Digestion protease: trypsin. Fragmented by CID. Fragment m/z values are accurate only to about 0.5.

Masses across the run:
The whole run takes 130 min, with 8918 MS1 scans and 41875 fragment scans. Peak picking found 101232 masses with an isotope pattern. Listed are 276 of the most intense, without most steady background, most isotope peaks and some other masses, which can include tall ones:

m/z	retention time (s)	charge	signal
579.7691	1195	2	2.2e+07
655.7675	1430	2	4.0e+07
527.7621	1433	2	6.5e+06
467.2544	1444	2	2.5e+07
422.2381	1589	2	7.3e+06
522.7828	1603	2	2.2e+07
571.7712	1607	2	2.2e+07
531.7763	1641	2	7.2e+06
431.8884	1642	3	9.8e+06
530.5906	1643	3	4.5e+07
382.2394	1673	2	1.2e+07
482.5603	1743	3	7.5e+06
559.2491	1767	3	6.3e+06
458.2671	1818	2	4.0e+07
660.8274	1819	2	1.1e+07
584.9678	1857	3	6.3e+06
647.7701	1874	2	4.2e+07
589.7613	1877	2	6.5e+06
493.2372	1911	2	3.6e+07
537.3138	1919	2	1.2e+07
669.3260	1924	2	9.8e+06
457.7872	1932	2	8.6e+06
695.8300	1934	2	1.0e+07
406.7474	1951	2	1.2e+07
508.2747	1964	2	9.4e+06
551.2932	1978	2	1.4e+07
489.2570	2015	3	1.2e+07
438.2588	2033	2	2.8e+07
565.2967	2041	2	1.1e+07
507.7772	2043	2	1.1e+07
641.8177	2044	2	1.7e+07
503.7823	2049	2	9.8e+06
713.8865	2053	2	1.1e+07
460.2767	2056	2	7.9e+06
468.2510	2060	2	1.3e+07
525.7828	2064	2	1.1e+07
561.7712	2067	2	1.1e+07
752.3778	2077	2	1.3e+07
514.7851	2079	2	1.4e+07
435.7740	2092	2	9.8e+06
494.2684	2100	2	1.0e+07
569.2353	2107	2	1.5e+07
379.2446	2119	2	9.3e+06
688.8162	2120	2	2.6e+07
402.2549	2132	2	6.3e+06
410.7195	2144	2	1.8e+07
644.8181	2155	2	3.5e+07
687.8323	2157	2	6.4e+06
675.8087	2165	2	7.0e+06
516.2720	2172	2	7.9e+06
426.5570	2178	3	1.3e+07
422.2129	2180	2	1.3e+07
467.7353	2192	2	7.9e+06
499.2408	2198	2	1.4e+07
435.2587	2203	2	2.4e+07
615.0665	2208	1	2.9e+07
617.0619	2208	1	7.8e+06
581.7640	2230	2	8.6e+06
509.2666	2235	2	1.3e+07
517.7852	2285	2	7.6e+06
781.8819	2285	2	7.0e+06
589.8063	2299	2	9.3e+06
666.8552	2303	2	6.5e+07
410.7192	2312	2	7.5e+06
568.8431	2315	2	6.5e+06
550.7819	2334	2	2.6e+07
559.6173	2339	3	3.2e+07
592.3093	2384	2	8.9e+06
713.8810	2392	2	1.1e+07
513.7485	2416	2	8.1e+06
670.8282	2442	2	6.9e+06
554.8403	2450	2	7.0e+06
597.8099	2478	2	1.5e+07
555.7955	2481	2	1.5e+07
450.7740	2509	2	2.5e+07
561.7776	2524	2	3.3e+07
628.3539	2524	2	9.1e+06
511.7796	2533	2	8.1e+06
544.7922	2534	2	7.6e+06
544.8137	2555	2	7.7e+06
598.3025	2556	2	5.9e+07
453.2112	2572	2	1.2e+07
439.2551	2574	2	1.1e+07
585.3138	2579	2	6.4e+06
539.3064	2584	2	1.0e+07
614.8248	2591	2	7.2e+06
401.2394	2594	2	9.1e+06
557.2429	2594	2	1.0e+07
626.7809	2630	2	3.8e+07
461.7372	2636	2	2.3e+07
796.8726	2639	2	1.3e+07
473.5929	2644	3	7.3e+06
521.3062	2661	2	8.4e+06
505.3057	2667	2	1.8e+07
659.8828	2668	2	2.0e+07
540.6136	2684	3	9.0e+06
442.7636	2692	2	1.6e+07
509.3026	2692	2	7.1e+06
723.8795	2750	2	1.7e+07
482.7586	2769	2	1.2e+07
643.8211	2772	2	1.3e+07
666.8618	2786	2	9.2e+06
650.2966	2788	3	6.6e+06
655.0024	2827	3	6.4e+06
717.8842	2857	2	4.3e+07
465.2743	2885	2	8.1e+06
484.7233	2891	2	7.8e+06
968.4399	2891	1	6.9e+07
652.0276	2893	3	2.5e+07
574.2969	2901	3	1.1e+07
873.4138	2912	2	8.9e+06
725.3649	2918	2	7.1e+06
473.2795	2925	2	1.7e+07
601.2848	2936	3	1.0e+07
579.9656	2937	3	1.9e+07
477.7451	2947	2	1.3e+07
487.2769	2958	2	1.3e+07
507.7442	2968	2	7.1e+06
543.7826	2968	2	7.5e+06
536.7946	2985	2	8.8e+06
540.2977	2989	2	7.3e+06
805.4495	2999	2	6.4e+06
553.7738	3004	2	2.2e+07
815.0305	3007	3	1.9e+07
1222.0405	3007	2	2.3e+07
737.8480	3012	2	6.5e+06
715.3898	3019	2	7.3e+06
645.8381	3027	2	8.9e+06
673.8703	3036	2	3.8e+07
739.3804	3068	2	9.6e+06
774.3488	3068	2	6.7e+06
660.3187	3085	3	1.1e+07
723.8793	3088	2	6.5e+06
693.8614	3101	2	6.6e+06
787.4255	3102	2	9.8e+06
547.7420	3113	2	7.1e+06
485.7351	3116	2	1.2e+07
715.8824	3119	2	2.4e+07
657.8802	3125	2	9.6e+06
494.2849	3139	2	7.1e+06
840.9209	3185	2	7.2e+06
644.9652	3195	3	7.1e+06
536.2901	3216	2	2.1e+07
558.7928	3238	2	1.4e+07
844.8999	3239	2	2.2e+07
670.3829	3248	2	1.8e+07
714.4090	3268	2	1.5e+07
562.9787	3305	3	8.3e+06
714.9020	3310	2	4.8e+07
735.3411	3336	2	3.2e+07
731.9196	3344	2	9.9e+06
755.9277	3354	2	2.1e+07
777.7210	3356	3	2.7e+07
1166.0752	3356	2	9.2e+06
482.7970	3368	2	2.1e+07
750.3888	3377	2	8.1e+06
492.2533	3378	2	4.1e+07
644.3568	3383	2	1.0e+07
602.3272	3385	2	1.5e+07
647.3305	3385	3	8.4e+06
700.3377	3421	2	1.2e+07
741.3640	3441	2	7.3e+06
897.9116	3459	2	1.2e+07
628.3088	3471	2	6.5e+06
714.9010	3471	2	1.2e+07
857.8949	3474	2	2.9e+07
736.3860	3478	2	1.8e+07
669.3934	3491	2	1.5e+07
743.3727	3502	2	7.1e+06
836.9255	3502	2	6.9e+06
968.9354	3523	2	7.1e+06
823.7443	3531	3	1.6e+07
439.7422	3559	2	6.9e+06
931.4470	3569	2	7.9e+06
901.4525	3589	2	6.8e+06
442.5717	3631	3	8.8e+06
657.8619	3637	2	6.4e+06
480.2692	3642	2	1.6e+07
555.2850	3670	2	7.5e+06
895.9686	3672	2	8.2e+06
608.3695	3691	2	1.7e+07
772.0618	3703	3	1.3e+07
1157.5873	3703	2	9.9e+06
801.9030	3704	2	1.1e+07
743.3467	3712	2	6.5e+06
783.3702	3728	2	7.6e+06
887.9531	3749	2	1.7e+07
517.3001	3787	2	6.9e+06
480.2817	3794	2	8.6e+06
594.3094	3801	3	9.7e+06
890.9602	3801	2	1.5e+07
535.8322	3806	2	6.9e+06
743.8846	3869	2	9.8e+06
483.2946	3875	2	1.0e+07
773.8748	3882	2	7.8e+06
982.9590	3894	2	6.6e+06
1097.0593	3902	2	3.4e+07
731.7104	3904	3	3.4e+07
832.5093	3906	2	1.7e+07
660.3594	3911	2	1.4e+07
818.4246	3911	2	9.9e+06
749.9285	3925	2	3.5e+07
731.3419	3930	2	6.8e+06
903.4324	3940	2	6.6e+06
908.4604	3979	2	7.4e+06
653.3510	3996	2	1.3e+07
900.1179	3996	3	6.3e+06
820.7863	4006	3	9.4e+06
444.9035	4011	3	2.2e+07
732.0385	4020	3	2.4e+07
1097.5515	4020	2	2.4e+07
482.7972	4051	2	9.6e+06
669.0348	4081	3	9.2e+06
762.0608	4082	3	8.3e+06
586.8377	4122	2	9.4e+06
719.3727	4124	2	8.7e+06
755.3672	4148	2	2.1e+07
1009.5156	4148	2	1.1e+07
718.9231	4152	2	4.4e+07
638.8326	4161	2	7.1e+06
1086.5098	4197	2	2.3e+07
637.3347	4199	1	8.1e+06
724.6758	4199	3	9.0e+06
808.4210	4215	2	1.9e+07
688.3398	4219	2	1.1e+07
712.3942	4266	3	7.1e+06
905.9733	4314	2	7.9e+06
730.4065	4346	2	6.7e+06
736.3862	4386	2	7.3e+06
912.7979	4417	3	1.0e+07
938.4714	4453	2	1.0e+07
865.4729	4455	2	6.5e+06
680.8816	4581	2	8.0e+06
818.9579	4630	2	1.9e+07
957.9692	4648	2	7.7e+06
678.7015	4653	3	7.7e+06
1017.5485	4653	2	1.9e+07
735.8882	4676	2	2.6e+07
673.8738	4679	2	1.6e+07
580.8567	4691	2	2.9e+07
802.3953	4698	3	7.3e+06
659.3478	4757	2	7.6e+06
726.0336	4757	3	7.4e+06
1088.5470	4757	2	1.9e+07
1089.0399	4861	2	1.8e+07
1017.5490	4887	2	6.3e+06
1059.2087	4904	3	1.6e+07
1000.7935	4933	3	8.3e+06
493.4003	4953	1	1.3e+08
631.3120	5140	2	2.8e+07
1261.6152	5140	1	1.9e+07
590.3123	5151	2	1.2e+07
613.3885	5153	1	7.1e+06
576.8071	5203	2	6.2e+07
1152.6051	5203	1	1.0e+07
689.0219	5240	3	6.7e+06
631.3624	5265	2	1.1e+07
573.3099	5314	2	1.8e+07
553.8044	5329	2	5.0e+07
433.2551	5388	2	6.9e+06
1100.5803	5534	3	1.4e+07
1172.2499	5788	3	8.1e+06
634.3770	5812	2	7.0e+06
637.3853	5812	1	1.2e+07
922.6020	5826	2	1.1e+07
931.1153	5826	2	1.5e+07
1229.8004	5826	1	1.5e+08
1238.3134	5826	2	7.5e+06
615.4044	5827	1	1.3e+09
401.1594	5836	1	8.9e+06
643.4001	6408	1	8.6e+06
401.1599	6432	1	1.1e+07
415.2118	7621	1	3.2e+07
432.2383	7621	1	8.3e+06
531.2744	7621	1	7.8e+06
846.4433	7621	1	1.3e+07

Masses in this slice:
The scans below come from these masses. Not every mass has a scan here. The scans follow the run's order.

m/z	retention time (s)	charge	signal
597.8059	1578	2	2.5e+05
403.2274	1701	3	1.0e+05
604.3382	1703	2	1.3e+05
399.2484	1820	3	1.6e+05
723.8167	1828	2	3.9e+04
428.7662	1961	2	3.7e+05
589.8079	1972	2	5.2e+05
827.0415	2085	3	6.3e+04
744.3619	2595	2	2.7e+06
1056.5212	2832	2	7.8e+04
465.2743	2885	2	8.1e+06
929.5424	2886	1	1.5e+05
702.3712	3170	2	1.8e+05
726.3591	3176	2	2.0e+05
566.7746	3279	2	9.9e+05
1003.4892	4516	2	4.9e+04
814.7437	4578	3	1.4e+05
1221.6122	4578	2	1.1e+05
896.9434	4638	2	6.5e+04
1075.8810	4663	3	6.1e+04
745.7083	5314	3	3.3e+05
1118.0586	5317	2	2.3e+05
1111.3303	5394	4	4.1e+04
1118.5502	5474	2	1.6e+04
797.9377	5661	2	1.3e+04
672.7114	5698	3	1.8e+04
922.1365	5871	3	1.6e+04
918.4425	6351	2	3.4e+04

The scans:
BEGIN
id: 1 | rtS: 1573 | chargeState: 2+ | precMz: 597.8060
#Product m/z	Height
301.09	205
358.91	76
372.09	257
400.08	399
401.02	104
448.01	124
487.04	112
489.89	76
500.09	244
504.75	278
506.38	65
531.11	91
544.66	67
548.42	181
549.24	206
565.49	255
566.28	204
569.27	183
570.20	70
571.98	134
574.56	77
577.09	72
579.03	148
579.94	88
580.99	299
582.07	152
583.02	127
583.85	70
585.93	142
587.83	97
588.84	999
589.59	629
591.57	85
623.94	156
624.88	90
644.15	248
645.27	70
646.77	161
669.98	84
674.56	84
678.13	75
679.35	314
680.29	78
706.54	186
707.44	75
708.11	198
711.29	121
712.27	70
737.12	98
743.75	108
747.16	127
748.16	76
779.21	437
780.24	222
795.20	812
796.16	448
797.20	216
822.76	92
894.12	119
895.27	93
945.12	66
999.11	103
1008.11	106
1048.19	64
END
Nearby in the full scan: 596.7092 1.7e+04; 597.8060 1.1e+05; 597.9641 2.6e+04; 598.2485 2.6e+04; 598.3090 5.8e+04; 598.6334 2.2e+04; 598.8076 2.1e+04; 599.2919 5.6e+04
Assignment: VSNVSLM[Oxidation]ATEK
ID confidence: 0.99
Marked peaks: 301.09 (b(3)) | 372.09 (a(4)) | 400.08 (b(4)) | 401.02 (b(4) iso1) | 448.01 (y(4)) | 487.04 (b(5)) | 504.75 (y(9)^2+) | 548.42 (y(10)^2+) | 577.09 (y(5)-H2O) | 588.84 (prec-H2O^2+) | 589.59 (prec-NH3^2+) | 708.11 (y(6)) | 747.16 (b(7)) | 748.16 (b(7) iso1) | 795.20 (y(7)) | 796.16 (y(7) iso1) | 1048.19 (b(10))

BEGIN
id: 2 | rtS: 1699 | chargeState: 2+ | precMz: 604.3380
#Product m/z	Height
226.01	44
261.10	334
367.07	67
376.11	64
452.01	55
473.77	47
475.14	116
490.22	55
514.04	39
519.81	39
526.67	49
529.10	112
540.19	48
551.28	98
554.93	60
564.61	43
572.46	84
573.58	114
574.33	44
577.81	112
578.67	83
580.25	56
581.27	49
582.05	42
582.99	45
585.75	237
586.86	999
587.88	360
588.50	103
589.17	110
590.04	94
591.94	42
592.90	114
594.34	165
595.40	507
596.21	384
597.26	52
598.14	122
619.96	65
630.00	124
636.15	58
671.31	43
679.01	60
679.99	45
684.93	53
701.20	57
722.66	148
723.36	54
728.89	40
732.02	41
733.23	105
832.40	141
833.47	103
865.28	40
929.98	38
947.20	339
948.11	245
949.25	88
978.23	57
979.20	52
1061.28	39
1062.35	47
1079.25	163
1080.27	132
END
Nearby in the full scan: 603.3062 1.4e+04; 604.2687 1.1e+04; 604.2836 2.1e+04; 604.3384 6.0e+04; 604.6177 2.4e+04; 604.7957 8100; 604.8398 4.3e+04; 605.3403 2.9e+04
Assignment: KTNYLIVDNK
ID confidence: 0.99
Marked peaks: 261.10 (y(2)) | 376.11 (y(3)) | 475.14 (y(4)) | 540.19 (y(9)^2+) | 595.40 (prec-H2O^2+) | 701.20 (y(6)) | 733.23 (b(6)) | 832.40 (b(7)) | 947.20 (b(8)) | 948.11 (b(8) iso1) | 1062.35 (y(9)-NH3) | 1079.25 (y(9)) | 1080.27 (y(9) iso1)

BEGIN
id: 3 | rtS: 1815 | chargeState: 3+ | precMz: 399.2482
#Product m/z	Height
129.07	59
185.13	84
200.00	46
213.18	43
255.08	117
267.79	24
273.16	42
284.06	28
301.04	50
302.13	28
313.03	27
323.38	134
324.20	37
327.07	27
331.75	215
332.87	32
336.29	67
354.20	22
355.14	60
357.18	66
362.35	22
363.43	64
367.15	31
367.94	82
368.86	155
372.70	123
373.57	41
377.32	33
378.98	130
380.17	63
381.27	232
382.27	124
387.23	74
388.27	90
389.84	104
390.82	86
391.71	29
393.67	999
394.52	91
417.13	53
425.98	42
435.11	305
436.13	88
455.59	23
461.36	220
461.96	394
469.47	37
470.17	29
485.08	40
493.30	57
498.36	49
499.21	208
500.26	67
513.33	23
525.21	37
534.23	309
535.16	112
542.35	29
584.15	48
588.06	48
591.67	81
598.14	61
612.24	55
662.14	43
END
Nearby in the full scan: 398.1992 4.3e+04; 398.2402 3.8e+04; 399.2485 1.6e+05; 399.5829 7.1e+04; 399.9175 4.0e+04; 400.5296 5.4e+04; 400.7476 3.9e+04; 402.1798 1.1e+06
Assignment: KAVIIHVPYR
ID confidence: 0.85
Marked peaks: 200.00 (b(2)) | 331.75 (b(6)^2+) | 381.27 (b(7)^2+) | 393.67 (prec-H2O^3+) | 435.11 (y(3)) | 436.13 (y(3) iso1) | 499.21 (y(8)^2+) | 534.23 (y(4)) | 535.16 (y(4) iso1)

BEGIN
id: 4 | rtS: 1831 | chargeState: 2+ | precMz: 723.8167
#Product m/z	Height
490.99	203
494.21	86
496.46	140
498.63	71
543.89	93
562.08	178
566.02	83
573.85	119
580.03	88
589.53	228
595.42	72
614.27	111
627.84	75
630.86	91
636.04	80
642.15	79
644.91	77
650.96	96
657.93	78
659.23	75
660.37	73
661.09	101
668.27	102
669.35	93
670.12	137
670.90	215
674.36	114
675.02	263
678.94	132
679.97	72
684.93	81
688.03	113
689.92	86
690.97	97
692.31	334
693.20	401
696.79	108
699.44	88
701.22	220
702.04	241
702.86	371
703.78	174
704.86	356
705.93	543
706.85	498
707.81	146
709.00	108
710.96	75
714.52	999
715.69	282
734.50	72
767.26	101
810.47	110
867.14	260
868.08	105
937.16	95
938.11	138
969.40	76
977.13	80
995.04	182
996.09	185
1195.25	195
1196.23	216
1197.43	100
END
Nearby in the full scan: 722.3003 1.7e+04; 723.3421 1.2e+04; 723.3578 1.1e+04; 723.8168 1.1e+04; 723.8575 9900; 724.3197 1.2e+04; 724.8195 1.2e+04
Assignment: GGSSYGAGTFAGDGSR
ID confidence: 0.90
Marked peaks: 490.99 (y(5) or b(6)-H2O) | 562.08 (y(6)) | 580.03 (b(7)) | 714.52 (prec-H2O^2+) | 867.14 (y(9)) | 868.08 (y(9) iso1) | 938.11 (y(10) or b(11)-H2O) | 977.13 (y(11)-H2O)

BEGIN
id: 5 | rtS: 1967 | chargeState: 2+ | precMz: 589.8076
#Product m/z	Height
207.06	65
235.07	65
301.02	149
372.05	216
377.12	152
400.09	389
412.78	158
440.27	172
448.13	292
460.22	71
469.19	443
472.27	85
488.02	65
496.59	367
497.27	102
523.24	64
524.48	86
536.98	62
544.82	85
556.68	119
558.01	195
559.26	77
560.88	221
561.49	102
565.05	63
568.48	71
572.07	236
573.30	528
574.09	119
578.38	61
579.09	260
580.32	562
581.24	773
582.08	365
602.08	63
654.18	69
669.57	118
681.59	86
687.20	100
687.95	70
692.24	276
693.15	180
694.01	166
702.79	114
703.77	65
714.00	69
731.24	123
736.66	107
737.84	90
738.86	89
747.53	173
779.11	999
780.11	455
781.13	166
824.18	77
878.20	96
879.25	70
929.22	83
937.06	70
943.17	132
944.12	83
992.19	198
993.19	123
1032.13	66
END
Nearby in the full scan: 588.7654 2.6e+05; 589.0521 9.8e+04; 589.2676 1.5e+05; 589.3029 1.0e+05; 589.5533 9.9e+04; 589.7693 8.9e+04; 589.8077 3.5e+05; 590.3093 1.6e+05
Compared with scan 1, this peptide measures about 16.00 Da lighter. The peaks in common include scan 1's b(3), b(4) and y(4). Shifted by that mass, divided by the ion's charge: scan 1's b(7) to 731.24, y(6) to 692.24, y(7) to 779.11, y(9)^2+ to 496.59.
Assignment: VSNVSLMATEK
ID confidence: 0.99
Marked peaks: 301.02 (b(3)) | 372.05 (a(4)) | 377.12 (y(3)) | 400.09 (b(4)) | 448.13 (y(4)) | 469.19 (b(5)-H2O) | 496.59 (y(9)^2+) | 579.09 (y(5)) | 580.32 (prec-H2O^2+) | 692.24 (y(6)) | 731.24 (b(7)) | 779.11 (y(7)) | 780.11 (y(7) iso1) | 878.20 (y(8))

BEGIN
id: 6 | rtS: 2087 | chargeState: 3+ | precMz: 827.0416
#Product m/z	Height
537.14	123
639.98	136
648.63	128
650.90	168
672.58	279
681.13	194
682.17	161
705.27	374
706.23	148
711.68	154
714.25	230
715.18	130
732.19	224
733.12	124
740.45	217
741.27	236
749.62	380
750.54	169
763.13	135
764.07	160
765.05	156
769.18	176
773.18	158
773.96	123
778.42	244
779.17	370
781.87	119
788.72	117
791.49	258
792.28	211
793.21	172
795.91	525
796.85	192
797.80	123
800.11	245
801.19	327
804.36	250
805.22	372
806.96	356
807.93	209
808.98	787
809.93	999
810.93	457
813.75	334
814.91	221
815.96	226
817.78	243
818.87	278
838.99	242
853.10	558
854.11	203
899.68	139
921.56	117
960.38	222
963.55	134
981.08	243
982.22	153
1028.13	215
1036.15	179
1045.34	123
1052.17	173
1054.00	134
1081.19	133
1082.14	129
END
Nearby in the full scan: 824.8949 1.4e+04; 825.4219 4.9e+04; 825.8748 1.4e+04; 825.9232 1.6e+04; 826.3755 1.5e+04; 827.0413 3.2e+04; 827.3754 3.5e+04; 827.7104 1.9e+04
Assignment: EEDGESRPQASQLAQGDGSFGASR
ID confidence: 0.90
Marked peaks: 537.14 (y(5)) | 681.13 (y(7)) | 705.27 (b(13)-H2O^2+) | 714.25 (b(13)^2+) | 749.62 (b(14)^2+) | 795.91 (y(8)) | 796.85 (y(8) iso1) | 813.75 (b(15)^2+) | 853.10 (y(9)) | 854.11 (y(9) iso1) | 899.68 (b(17)^2+) | 960.38 (y(19)^2+) | 981.08 (y(10)) | 982.22 (y(10) iso1) | 1028.13 (b(9)) | 1045.34 (b(20)^2+) | 1052.17 (y(11)) | 1081.19 (b(10)-H2O)

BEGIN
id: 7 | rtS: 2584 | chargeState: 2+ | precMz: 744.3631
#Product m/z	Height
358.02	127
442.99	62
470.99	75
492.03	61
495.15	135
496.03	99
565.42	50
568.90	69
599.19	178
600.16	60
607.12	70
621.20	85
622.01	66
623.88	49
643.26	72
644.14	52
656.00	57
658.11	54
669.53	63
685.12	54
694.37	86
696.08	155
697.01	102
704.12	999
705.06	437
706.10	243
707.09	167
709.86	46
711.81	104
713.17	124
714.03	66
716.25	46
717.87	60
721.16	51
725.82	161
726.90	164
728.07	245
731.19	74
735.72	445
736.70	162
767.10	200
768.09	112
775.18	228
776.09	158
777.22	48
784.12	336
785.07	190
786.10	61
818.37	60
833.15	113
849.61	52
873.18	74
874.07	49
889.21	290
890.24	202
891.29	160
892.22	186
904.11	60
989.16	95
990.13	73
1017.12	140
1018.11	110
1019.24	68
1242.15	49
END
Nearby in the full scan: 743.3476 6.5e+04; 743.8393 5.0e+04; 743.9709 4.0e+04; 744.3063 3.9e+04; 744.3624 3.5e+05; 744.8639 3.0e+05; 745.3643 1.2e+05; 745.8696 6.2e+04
Assignment: no reliable match

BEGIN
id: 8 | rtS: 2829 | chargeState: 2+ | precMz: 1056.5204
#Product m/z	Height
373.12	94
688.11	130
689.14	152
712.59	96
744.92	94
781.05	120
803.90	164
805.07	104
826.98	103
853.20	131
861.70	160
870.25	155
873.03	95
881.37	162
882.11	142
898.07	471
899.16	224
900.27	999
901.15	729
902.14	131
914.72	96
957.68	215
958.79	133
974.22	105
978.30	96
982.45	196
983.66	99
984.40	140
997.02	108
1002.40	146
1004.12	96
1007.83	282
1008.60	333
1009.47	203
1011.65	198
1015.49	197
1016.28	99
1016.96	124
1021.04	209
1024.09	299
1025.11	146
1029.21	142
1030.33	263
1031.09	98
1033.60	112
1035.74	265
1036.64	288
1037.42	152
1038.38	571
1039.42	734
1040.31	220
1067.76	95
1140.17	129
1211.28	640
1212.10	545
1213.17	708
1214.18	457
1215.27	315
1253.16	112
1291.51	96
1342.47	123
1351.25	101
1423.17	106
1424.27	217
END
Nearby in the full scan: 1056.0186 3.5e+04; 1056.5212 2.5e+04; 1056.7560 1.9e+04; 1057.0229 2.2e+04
Assignment: YIVEAANHPTDPDADEILK isolated at M+1
ID confidence: 0.55
Marked peaks: 373.12 (y(3)) | 688.11 (y(6)) | 803.90 (y(15)^2+) | 870.25 (a(8)) | 898.07 (b(8)) | 899.16 (b(8) iso1) | 900.27 (y(8)) | 901.15 (y(8) iso1) | 978.30 (b(9)-NH3) | 1015.49 (y(9)) | 1211.28 (b(11)) | 1212.10 (b(11) iso1) | 1213.17 (y(11)) | 1214.18 (y(11) iso1)

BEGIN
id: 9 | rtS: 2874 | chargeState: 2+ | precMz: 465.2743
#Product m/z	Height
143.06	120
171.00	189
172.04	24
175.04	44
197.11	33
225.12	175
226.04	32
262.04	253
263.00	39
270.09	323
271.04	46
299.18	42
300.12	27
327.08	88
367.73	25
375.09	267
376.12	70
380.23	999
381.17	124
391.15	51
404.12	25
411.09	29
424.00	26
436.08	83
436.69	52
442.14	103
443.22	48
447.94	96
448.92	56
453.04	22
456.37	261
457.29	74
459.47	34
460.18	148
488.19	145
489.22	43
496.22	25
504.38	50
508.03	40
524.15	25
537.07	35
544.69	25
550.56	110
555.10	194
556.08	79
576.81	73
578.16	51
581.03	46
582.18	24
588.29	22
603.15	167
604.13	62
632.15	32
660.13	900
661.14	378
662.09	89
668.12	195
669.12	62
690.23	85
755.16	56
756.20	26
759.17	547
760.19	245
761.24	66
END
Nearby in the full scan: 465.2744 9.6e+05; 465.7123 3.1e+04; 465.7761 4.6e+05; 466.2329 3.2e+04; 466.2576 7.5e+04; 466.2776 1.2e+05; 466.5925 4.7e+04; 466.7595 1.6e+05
Assignment: GLVGDIISR
ID confidence: 0.98
Marked peaks: 143.06 (a(2)) | 171.00 (b(2)) | 175.04 (y(1)) | 262.04 (y(2)) | 270.09 (b(3)) | 327.08 (b(4)) | 375.09 (y(3)) | 376.12 (y(3) iso1) | 380.23 (y(7)^2+) | 424.00 (b(5)-H2O) | 442.14 (b(5)) | 456.37 (prec-H2O^2+) | 488.19 (y(4)) | 489.22 (y(4) iso1) | 537.07 (b(6)-H2O) | 555.10 (b(6)) | 556.08 (b(6) iso1) | 603.15 (y(5)) | 604.13 (y(5) iso1) | 660.13 (y(6)) | 661.14 (y(6) iso1) | 668.12 (b(7)) | 669.12 (b(7) iso1) | 759.17 (y(7)) | 760.19 (y(7) iso1)

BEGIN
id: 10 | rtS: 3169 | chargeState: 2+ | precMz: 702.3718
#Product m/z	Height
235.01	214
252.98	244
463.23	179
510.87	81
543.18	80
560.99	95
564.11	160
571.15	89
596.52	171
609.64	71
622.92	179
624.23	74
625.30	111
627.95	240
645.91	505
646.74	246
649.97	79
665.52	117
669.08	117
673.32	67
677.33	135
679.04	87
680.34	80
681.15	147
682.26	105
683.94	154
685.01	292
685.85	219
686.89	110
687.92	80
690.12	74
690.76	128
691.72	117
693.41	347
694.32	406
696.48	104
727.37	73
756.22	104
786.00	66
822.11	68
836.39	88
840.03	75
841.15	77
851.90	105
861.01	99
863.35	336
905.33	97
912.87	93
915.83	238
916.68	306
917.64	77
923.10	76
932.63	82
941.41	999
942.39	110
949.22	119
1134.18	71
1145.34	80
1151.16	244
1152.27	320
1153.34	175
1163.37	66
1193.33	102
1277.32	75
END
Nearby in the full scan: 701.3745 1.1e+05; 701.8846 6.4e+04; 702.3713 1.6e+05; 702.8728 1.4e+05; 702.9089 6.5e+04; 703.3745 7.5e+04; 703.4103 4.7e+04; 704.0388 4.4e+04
Assignment: IPSGGPSMITPLPH
ID confidence: 0.99
Marked peaks: 235.01 (y(2)-H2O) | 252.98 (y(2)) | 463.23 (y(4)) | 564.11 (y(5)) | 645.91 (y(13)^2+) | 677.33 (y(6)) | 693.41 (prec-H2O^2+) | 694.32 (prec-NH3^2+) | 727.37 (b(8)) | 941.41 (b(10)) | 942.39 (b(10) iso1) | 1193.33 (y(12))

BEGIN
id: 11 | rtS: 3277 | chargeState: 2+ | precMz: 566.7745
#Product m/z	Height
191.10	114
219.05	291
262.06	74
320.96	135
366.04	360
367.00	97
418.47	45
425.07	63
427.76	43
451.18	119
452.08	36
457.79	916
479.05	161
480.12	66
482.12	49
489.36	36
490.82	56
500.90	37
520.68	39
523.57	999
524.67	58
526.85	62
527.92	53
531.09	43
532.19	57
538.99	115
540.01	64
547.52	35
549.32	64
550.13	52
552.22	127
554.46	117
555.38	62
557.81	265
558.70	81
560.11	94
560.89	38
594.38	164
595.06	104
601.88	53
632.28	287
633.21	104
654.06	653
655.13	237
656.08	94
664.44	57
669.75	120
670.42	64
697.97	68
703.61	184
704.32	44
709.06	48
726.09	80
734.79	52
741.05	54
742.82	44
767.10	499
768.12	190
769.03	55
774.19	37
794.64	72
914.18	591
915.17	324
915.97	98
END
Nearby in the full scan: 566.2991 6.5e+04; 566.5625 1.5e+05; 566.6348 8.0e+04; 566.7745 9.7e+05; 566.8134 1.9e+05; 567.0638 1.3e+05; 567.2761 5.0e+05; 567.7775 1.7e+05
Assignment: FAFLDNYSR
ID confidence: 0.99
Marked peaks: 191.10 (a(2)) | 219.05 (b(2)) | 262.06 (y(2)) | 366.04 (b(3)) | 367.00 (b(3) iso1) | 425.07 (y(3)) | 457.79 (y(7)^2+) | 479.05 (b(4)) | 480.12 (b(4) iso1) | 538.99 (y(4)) | 557.81 (prec-H2O^2+) | 654.06 (y(5)) | 655.13 (y(5) iso1) | 767.10 (y(6)) | 768.12 (y(6) iso1) | 914.18 (y(7)) | 915.17 (y(7) iso1)

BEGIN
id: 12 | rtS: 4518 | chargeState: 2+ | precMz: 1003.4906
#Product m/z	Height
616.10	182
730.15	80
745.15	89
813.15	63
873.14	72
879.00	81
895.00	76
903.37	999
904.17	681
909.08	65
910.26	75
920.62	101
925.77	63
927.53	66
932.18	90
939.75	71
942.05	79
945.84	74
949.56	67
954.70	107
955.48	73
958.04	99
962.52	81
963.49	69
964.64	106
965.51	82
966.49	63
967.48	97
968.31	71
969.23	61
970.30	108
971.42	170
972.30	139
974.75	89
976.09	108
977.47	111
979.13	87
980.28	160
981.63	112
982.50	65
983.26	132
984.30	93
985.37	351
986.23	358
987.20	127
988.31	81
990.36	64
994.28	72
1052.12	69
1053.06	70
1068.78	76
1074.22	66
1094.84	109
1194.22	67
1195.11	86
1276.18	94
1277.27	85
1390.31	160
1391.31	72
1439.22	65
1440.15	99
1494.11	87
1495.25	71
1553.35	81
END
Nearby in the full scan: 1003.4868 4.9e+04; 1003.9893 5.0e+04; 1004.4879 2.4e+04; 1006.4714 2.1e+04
Assignment: AEPGVLYTTSNWAEIHAF
ID confidence: 0.95
Marked peaks: 616.10 (y(5)) | 730.15 (b(7)) | 813.15 (b(8)-H2O) | 873.14 (y(7)) | 903.37 (y(16)^2+) | 932.18 (b(9)) | 994.28 (prec-H2O^2+) | 1074.22 (y(9)) | 1276.18 (y(11)) | 1277.27 (y(11) iso1) | 1390.31 (b(13)) | 1391.31 (b(13) iso1)

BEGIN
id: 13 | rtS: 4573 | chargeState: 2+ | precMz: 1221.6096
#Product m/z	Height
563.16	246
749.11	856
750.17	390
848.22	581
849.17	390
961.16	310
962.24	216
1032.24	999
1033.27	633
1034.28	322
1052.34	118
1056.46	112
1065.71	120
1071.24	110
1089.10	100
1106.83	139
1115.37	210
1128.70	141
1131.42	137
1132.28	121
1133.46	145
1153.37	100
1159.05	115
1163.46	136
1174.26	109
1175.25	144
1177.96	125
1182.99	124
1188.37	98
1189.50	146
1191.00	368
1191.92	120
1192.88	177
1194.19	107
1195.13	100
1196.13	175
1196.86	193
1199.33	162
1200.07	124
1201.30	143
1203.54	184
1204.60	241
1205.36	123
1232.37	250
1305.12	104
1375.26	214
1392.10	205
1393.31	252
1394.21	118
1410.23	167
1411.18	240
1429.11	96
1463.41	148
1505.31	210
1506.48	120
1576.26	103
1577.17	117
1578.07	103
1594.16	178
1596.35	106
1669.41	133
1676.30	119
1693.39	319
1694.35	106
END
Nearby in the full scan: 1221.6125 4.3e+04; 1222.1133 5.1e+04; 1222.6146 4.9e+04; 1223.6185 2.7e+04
Assignment: NVVDGSTTYDSATVAIVGEGFLAR
ID confidence: 0.90
Marked peaks: 563.16 (y(5)) | 749.11 (y(7)) | 750.17 (y(7) iso1) | 848.22 (y(8)) | 849.17 (y(8) iso1) | 961.16 (y(9)) | 962.24 (y(9) iso1) | 1032.24 (y(10)) | 1033.27 (y(10) iso1) | 1052.34 (b(10)) | 1131.42 (y(11)) | 1132.28 (y(11) iso1) | 1232.37 (y(12)) | 1393.31 (b(14)-NH3) | 1394.21 (b(14)-NH3 iso1) | 1410.23 (b(14)) | 1463.41 (b(15)-H2O) | 1505.31 (y(15)) | 1506.48 (y(15) iso1) | 1693.39 (b(17)) | 1694.35 (b(17) iso1)

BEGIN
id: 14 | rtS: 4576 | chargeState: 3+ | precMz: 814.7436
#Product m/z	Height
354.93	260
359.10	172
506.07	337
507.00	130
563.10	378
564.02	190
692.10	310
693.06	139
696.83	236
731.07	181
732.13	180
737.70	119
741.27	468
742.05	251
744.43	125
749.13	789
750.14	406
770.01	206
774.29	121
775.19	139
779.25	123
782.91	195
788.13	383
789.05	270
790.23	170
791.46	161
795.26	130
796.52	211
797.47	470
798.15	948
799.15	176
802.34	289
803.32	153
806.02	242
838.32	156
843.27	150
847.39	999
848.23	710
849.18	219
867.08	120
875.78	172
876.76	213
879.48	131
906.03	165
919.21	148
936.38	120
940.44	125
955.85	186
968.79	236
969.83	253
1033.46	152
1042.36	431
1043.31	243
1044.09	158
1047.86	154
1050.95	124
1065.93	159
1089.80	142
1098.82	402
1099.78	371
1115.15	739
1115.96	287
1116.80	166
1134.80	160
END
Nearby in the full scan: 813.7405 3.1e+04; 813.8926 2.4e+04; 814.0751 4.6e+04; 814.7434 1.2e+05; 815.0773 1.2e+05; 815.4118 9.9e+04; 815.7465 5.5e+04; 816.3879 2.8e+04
The same neutral mass as scan 13, in a different charge state and at about the same time. Shared peaks include that scan's y(5), y(7) and y(8).
Assignment: NVVDGSTTYDSATVAIVGEGFLAR
ID confidence: 0.90
Marked peaks: 359.10 (y(3)) | 506.07 (y(4)) | 507.00 (y(4) iso1) | 563.10 (y(5)) | 692.10 (y(6)) | 693.06 (y(6) iso1) | 741.27 (b(15)^2+) | 749.13 (y(7)) | 750.14 (y(7) iso1) | 774.29 (b(8)) | 798.15 (b(16)^2+) | 838.32 (b(17)-H2O^2+) | 847.39 (b(17)^2+) | 848.23 (y(8)) | 849.18 (y(8) iso1) | 875.78 (b(18)^2+) | 919.21 (b(9)-H2O) | 940.44 (b(19)^2+) | 968.79 (b(20)^2+) | 1033.46 (b(21)-H2O^2+) | 1042.36 (b(21)^2+) | 1098.82 (b(22)^2+) | 1115.15 (y(22)^2+)

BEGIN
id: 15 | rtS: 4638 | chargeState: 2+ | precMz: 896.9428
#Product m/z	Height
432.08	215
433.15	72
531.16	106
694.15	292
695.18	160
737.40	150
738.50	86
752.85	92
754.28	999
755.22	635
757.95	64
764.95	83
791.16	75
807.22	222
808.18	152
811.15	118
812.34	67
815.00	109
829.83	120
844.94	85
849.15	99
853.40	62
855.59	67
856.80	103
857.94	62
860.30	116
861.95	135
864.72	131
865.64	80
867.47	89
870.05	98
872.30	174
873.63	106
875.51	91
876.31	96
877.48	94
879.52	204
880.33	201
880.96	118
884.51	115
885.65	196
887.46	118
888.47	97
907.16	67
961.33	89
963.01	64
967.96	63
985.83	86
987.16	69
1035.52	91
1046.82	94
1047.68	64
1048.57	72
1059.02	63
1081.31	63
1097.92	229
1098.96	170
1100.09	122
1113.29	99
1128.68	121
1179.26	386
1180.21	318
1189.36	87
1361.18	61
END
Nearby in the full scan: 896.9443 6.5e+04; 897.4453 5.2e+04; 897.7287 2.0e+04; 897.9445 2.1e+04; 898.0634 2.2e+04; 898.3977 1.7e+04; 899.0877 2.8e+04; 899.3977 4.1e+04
Assignment: DGLPEDMEVIYVGSLR
ID confidence: 0.99
Marked peaks: 432.08 (y(4)) | 433.15 (y(4) iso1) | 531.16 (y(5)) | 694.15 (y(6)) | 695.18 (y(6) iso1) | 754.28 (y(13)^2+) | 757.95 (b(7)) | 807.22 (y(7)) | 1035.52 (y(9)) | 1081.31 (b(10)-H2O)

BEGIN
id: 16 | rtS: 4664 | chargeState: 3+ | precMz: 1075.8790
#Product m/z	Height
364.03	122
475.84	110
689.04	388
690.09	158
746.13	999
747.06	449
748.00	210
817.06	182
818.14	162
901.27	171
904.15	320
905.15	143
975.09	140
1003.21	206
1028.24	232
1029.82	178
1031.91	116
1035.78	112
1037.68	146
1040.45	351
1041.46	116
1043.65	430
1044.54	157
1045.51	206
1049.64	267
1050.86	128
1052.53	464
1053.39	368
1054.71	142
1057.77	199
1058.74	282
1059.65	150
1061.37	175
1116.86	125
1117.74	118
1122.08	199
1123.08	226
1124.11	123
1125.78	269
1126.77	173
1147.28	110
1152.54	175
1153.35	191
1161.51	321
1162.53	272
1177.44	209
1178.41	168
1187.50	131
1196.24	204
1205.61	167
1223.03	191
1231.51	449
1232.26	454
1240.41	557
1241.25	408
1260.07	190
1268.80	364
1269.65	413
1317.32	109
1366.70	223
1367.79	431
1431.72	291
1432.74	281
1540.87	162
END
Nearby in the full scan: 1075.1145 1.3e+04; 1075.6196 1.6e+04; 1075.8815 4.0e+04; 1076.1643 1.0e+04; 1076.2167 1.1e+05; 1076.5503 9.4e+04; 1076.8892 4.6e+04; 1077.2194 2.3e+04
Assignment: SVYVGNIHPQVTEPLIQEVFASAGPVEGC[Carbamidomethyl]K
ID confidence: 0.45
Next best: SVYVGNIHPQVTEPLLQEVFASAGPVEGC[Carbamidomethyl]K [0.45]
Leucine and isoleucine cannot be told apart here.
Marked peaks, assuming the first: 364.03 (y(3)) | 689.04 (y(6)) | 690.09 (y(6) iso1) | 746.13 (y(7)) | 747.06 (y(7) iso1) | 817.06 (y(8)) | 901.27 (y(17)^2+) | 904.15 (y(9)) | 905.15 (y(9) iso1) | 975.09 (y(10)) | 1003.21 (b(18)^2+) | 1043.65 (b(19)-H2O^2+) | 1052.53 (b(19)^2+) | 1116.86 (b(20)-H2O^2+) | 1125.78 (b(20)^2+) | 1152.54 (b(21)-H2O^2+) | 1161.51 (b(21)^2+) | 1177.44 (b(11)-NH3) | 1231.51 (b(23)-H2O^2+) | 1240.41 (b(23)^2+) | 1260.07 (b(24)-H2O^2+) | 1269.65 (b(24)^2+) | 1431.72 (b(27)^2+)

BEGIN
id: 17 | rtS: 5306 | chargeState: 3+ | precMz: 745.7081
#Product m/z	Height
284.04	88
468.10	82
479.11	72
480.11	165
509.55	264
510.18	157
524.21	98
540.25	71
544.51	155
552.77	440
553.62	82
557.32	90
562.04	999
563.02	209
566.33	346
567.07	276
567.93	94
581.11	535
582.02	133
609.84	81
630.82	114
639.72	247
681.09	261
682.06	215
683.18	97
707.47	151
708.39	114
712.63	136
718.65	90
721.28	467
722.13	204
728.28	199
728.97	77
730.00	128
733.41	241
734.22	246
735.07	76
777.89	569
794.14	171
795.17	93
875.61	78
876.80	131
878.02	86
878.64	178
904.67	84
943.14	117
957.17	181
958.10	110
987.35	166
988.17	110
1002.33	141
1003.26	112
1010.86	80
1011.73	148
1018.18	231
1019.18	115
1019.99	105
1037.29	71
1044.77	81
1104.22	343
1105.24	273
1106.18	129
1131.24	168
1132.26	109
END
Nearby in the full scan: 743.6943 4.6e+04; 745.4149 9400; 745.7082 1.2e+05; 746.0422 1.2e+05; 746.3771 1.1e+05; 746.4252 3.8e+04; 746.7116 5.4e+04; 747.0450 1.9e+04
Assignment: TLNTGAFQNAIFYLNSFADK
ID confidence: 0.90
Marked peaks: 284.04 (y(5)^2+) | 479.11 (y(8)^2+) | 480.11 (y(4)) | 509.55 (b(10)^2+) | 540.25 (b(6)-H2O) | 552.77 (y(9)^2+) | 566.33 (b(11)^2+) | 567.07 (y(5)) | 567.93 (y(5) iso1) | 639.72 (b(12)^2+) | 681.09 (y(6)) | 721.28 (b(13)^2+) | 777.89 (b(14)^2+) | 794.14 (y(7)) | 795.17 (y(7) iso1) | 957.17 (y(8)) | 958.10 (y(8) iso1) | 987.35 (b(18)^2+) | 1010.86 (y(18)^2+) | 1018.18 (b(10)) | 1019.18 (b(10) iso1) | 1044.77 (b(19)^2+) | 1104.22 (y(9)) | 1105.24 (y(9) iso1) | 1131.24 (b(11)) | 1132.26 (b(11) iso1)

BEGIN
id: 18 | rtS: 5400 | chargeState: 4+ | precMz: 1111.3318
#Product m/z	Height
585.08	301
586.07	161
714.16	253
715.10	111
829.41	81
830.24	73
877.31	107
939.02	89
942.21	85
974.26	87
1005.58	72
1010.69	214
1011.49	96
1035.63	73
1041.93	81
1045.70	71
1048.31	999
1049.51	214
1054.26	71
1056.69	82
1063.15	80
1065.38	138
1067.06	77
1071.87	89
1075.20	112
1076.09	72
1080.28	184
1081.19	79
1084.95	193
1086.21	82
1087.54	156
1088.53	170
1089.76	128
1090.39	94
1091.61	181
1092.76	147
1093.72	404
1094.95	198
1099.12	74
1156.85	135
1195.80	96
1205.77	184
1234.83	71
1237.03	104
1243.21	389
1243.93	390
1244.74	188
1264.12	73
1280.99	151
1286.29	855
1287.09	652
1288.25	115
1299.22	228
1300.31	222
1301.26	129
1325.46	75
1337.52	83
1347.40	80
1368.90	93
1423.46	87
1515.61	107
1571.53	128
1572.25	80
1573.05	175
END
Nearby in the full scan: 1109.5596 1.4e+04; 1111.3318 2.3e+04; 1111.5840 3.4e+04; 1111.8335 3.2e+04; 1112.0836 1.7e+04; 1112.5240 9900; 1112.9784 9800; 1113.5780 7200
Assignment: not identified

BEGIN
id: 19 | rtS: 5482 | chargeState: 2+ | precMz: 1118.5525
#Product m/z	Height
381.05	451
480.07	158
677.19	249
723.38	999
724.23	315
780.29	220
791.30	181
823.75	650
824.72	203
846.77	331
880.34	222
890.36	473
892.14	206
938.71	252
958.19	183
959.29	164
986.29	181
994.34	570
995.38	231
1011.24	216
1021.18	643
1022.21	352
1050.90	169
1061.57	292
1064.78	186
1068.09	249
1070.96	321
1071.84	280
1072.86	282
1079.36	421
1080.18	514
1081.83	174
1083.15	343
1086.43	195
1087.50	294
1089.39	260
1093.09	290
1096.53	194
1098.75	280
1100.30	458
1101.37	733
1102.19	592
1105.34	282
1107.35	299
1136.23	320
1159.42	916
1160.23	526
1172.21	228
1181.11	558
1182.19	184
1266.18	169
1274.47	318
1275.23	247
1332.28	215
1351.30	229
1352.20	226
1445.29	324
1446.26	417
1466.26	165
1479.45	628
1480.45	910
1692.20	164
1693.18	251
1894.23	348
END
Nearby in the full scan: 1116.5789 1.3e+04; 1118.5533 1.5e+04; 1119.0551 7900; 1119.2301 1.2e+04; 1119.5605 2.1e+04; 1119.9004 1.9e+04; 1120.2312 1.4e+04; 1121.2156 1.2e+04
Assignment: none found

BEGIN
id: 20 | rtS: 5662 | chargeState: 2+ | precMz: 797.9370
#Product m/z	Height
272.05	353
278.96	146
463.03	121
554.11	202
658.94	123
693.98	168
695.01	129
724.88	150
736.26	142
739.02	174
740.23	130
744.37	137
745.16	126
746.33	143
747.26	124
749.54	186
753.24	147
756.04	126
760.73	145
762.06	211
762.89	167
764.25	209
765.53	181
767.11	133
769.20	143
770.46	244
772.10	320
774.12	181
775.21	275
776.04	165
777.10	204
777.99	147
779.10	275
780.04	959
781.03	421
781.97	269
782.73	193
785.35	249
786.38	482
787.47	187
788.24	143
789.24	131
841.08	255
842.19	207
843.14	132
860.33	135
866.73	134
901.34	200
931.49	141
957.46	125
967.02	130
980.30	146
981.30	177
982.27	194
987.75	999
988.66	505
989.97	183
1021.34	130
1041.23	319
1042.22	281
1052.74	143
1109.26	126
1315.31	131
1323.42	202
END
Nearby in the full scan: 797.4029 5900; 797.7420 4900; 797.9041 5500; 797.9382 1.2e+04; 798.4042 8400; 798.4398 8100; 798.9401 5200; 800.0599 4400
Assignment: LLDLVSLFC[Carbamidomethyl]YVPR
ID confidence: 0.90
Marked peaks: 272.05 (y(2)) | 554.11 (b(5)) | 693.98 (y(5)) | 736.26 (b(7)-H2O) | 841.08 (y(6)) | 901.34 (b(8)) | 1041.23 (y(8)) | 1323.42 (b(11))

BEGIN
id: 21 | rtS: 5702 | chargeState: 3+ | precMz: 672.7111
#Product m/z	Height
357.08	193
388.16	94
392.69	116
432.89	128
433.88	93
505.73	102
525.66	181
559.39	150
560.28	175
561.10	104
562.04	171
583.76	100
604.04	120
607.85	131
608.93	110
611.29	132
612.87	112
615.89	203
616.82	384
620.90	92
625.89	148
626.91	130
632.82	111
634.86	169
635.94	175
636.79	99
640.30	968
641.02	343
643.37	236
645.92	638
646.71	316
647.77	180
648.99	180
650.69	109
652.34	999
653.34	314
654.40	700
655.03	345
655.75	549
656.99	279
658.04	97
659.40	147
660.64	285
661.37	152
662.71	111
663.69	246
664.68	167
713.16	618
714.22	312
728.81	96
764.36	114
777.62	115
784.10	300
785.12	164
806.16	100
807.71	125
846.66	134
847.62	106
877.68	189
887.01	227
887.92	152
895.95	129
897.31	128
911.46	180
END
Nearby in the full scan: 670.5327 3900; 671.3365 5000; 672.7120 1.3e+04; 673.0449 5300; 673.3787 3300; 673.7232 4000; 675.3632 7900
Assignment: ELYGPGFLELLAPQLLSR
ID confidence: 0.50
Next best: EIYGPGFLEILAPQLLSR [0.50]
Leucine and isoleucine cannot be told apart here.
Marked peaks, assuming the first: 505.73 (y(9)^2+) | 616.82 (b(11)^2+) | 652.34 (b(12)^2+) | 713.16 (y(6)) | 714.22 (y(6) iso1) | 728.81 (y(13)^2+) | 784.10 (y(7)) | 785.12 (y(7) iso1) | 877.68 (b(16)^2+) | 897.31 (y(8))

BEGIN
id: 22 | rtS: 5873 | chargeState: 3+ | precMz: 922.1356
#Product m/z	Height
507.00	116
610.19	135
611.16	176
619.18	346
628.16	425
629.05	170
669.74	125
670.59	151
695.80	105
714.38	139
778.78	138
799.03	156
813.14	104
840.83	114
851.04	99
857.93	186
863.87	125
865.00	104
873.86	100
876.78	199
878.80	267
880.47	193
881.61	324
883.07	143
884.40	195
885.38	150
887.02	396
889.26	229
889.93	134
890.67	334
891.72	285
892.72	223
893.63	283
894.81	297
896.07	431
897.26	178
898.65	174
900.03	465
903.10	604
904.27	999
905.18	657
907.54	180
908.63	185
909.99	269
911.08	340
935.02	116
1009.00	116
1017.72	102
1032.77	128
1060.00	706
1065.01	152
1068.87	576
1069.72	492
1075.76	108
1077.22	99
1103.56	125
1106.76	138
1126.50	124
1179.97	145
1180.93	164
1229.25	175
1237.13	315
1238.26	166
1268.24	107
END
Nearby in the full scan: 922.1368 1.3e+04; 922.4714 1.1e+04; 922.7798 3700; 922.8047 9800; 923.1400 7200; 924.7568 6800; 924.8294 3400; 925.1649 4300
Assignment: VLSSQLPPWLSFATPDEFLETMQK
ID confidence: 0.90
Marked peaks: 507.00 (y(4)) | 619.18 (y(10)^2+) | 628.16 (b(6)) | 629.05 (b(6) iso1) | 778.78 (y(13)^2+) | 813.14 (b(15)^2+ or y(14)-H2O^2+) | 878.80 (y(15)^2+) | 896.07 (y(7)) | 897.26 (y(7) iso1) | 935.02 (b(17)^2+) | 1065.01 (b(19)^2+) | 1068.87 (y(18)^2+) | 1179.97 (b(21)^2+) | 1237.13 (y(10)) | 1238.26 (y(10) iso1)

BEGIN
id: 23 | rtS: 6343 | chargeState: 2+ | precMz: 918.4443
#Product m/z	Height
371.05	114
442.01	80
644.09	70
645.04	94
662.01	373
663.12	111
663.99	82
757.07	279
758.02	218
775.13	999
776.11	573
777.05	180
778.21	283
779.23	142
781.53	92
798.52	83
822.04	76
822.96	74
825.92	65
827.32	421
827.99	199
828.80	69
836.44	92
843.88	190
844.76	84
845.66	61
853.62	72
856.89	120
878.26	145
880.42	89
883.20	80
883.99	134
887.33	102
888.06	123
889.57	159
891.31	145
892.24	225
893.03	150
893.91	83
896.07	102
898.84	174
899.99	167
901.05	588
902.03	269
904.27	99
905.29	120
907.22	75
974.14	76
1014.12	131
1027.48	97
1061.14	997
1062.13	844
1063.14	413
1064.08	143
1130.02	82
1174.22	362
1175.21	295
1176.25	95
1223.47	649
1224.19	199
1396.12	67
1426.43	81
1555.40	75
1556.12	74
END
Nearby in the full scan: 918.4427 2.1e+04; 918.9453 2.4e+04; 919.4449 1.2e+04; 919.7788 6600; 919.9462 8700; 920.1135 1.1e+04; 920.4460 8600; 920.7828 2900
Assignment: not identified

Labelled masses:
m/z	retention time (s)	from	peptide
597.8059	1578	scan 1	VSNVSLM[Oxidation]ATEK
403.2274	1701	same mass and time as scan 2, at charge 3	KTNYLIVDNK
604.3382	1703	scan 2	KTNYLIVDNK
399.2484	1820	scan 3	KAVIIHVPYR
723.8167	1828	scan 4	GGSSYGAGTFAGDGSR
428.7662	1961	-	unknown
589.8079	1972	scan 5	VSNVSLMATEK
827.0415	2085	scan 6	EEDGESRPQASQLAQGDGSFGASR
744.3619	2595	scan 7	unknown
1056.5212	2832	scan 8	YIVEAANHPTDPDADEILK isolated at M+1 (uncertain)
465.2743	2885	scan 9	GLVGDIISR
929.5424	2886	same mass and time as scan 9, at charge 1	GLVGDIISR
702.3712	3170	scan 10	IPSGGPSMITPLPH
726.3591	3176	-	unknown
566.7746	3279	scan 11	FAFLDNYSR
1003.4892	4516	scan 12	AEPGVLYTTSNWAEIHAF
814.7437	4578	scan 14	NVVDGSTTYDSATVAIVGEGFLAR
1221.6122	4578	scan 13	NVVDGSTTYDSATVAIVGEGFLAR
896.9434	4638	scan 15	DGLPEDMEVIYVGSLR
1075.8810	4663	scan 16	SVYVGNIHPQVTEPLIQEVFASAGPVEGC[Carbamidomethyl]K (I or L uncertain)
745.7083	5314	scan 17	TLNTGAFQNAIFYLNSFADK
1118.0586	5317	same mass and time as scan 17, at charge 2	TLNTGAFQNAIFYLNSFADK
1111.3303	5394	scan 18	unknown
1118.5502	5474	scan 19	unknown
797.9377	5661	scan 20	LLDLVSLFC[Carbamidomethyl]YVPR
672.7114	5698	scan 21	ELYGPGFLELLAPQLLSR (I or L uncertain)
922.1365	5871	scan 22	VLSSQLPPWLSFATPDEFLETMQK
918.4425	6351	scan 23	unknown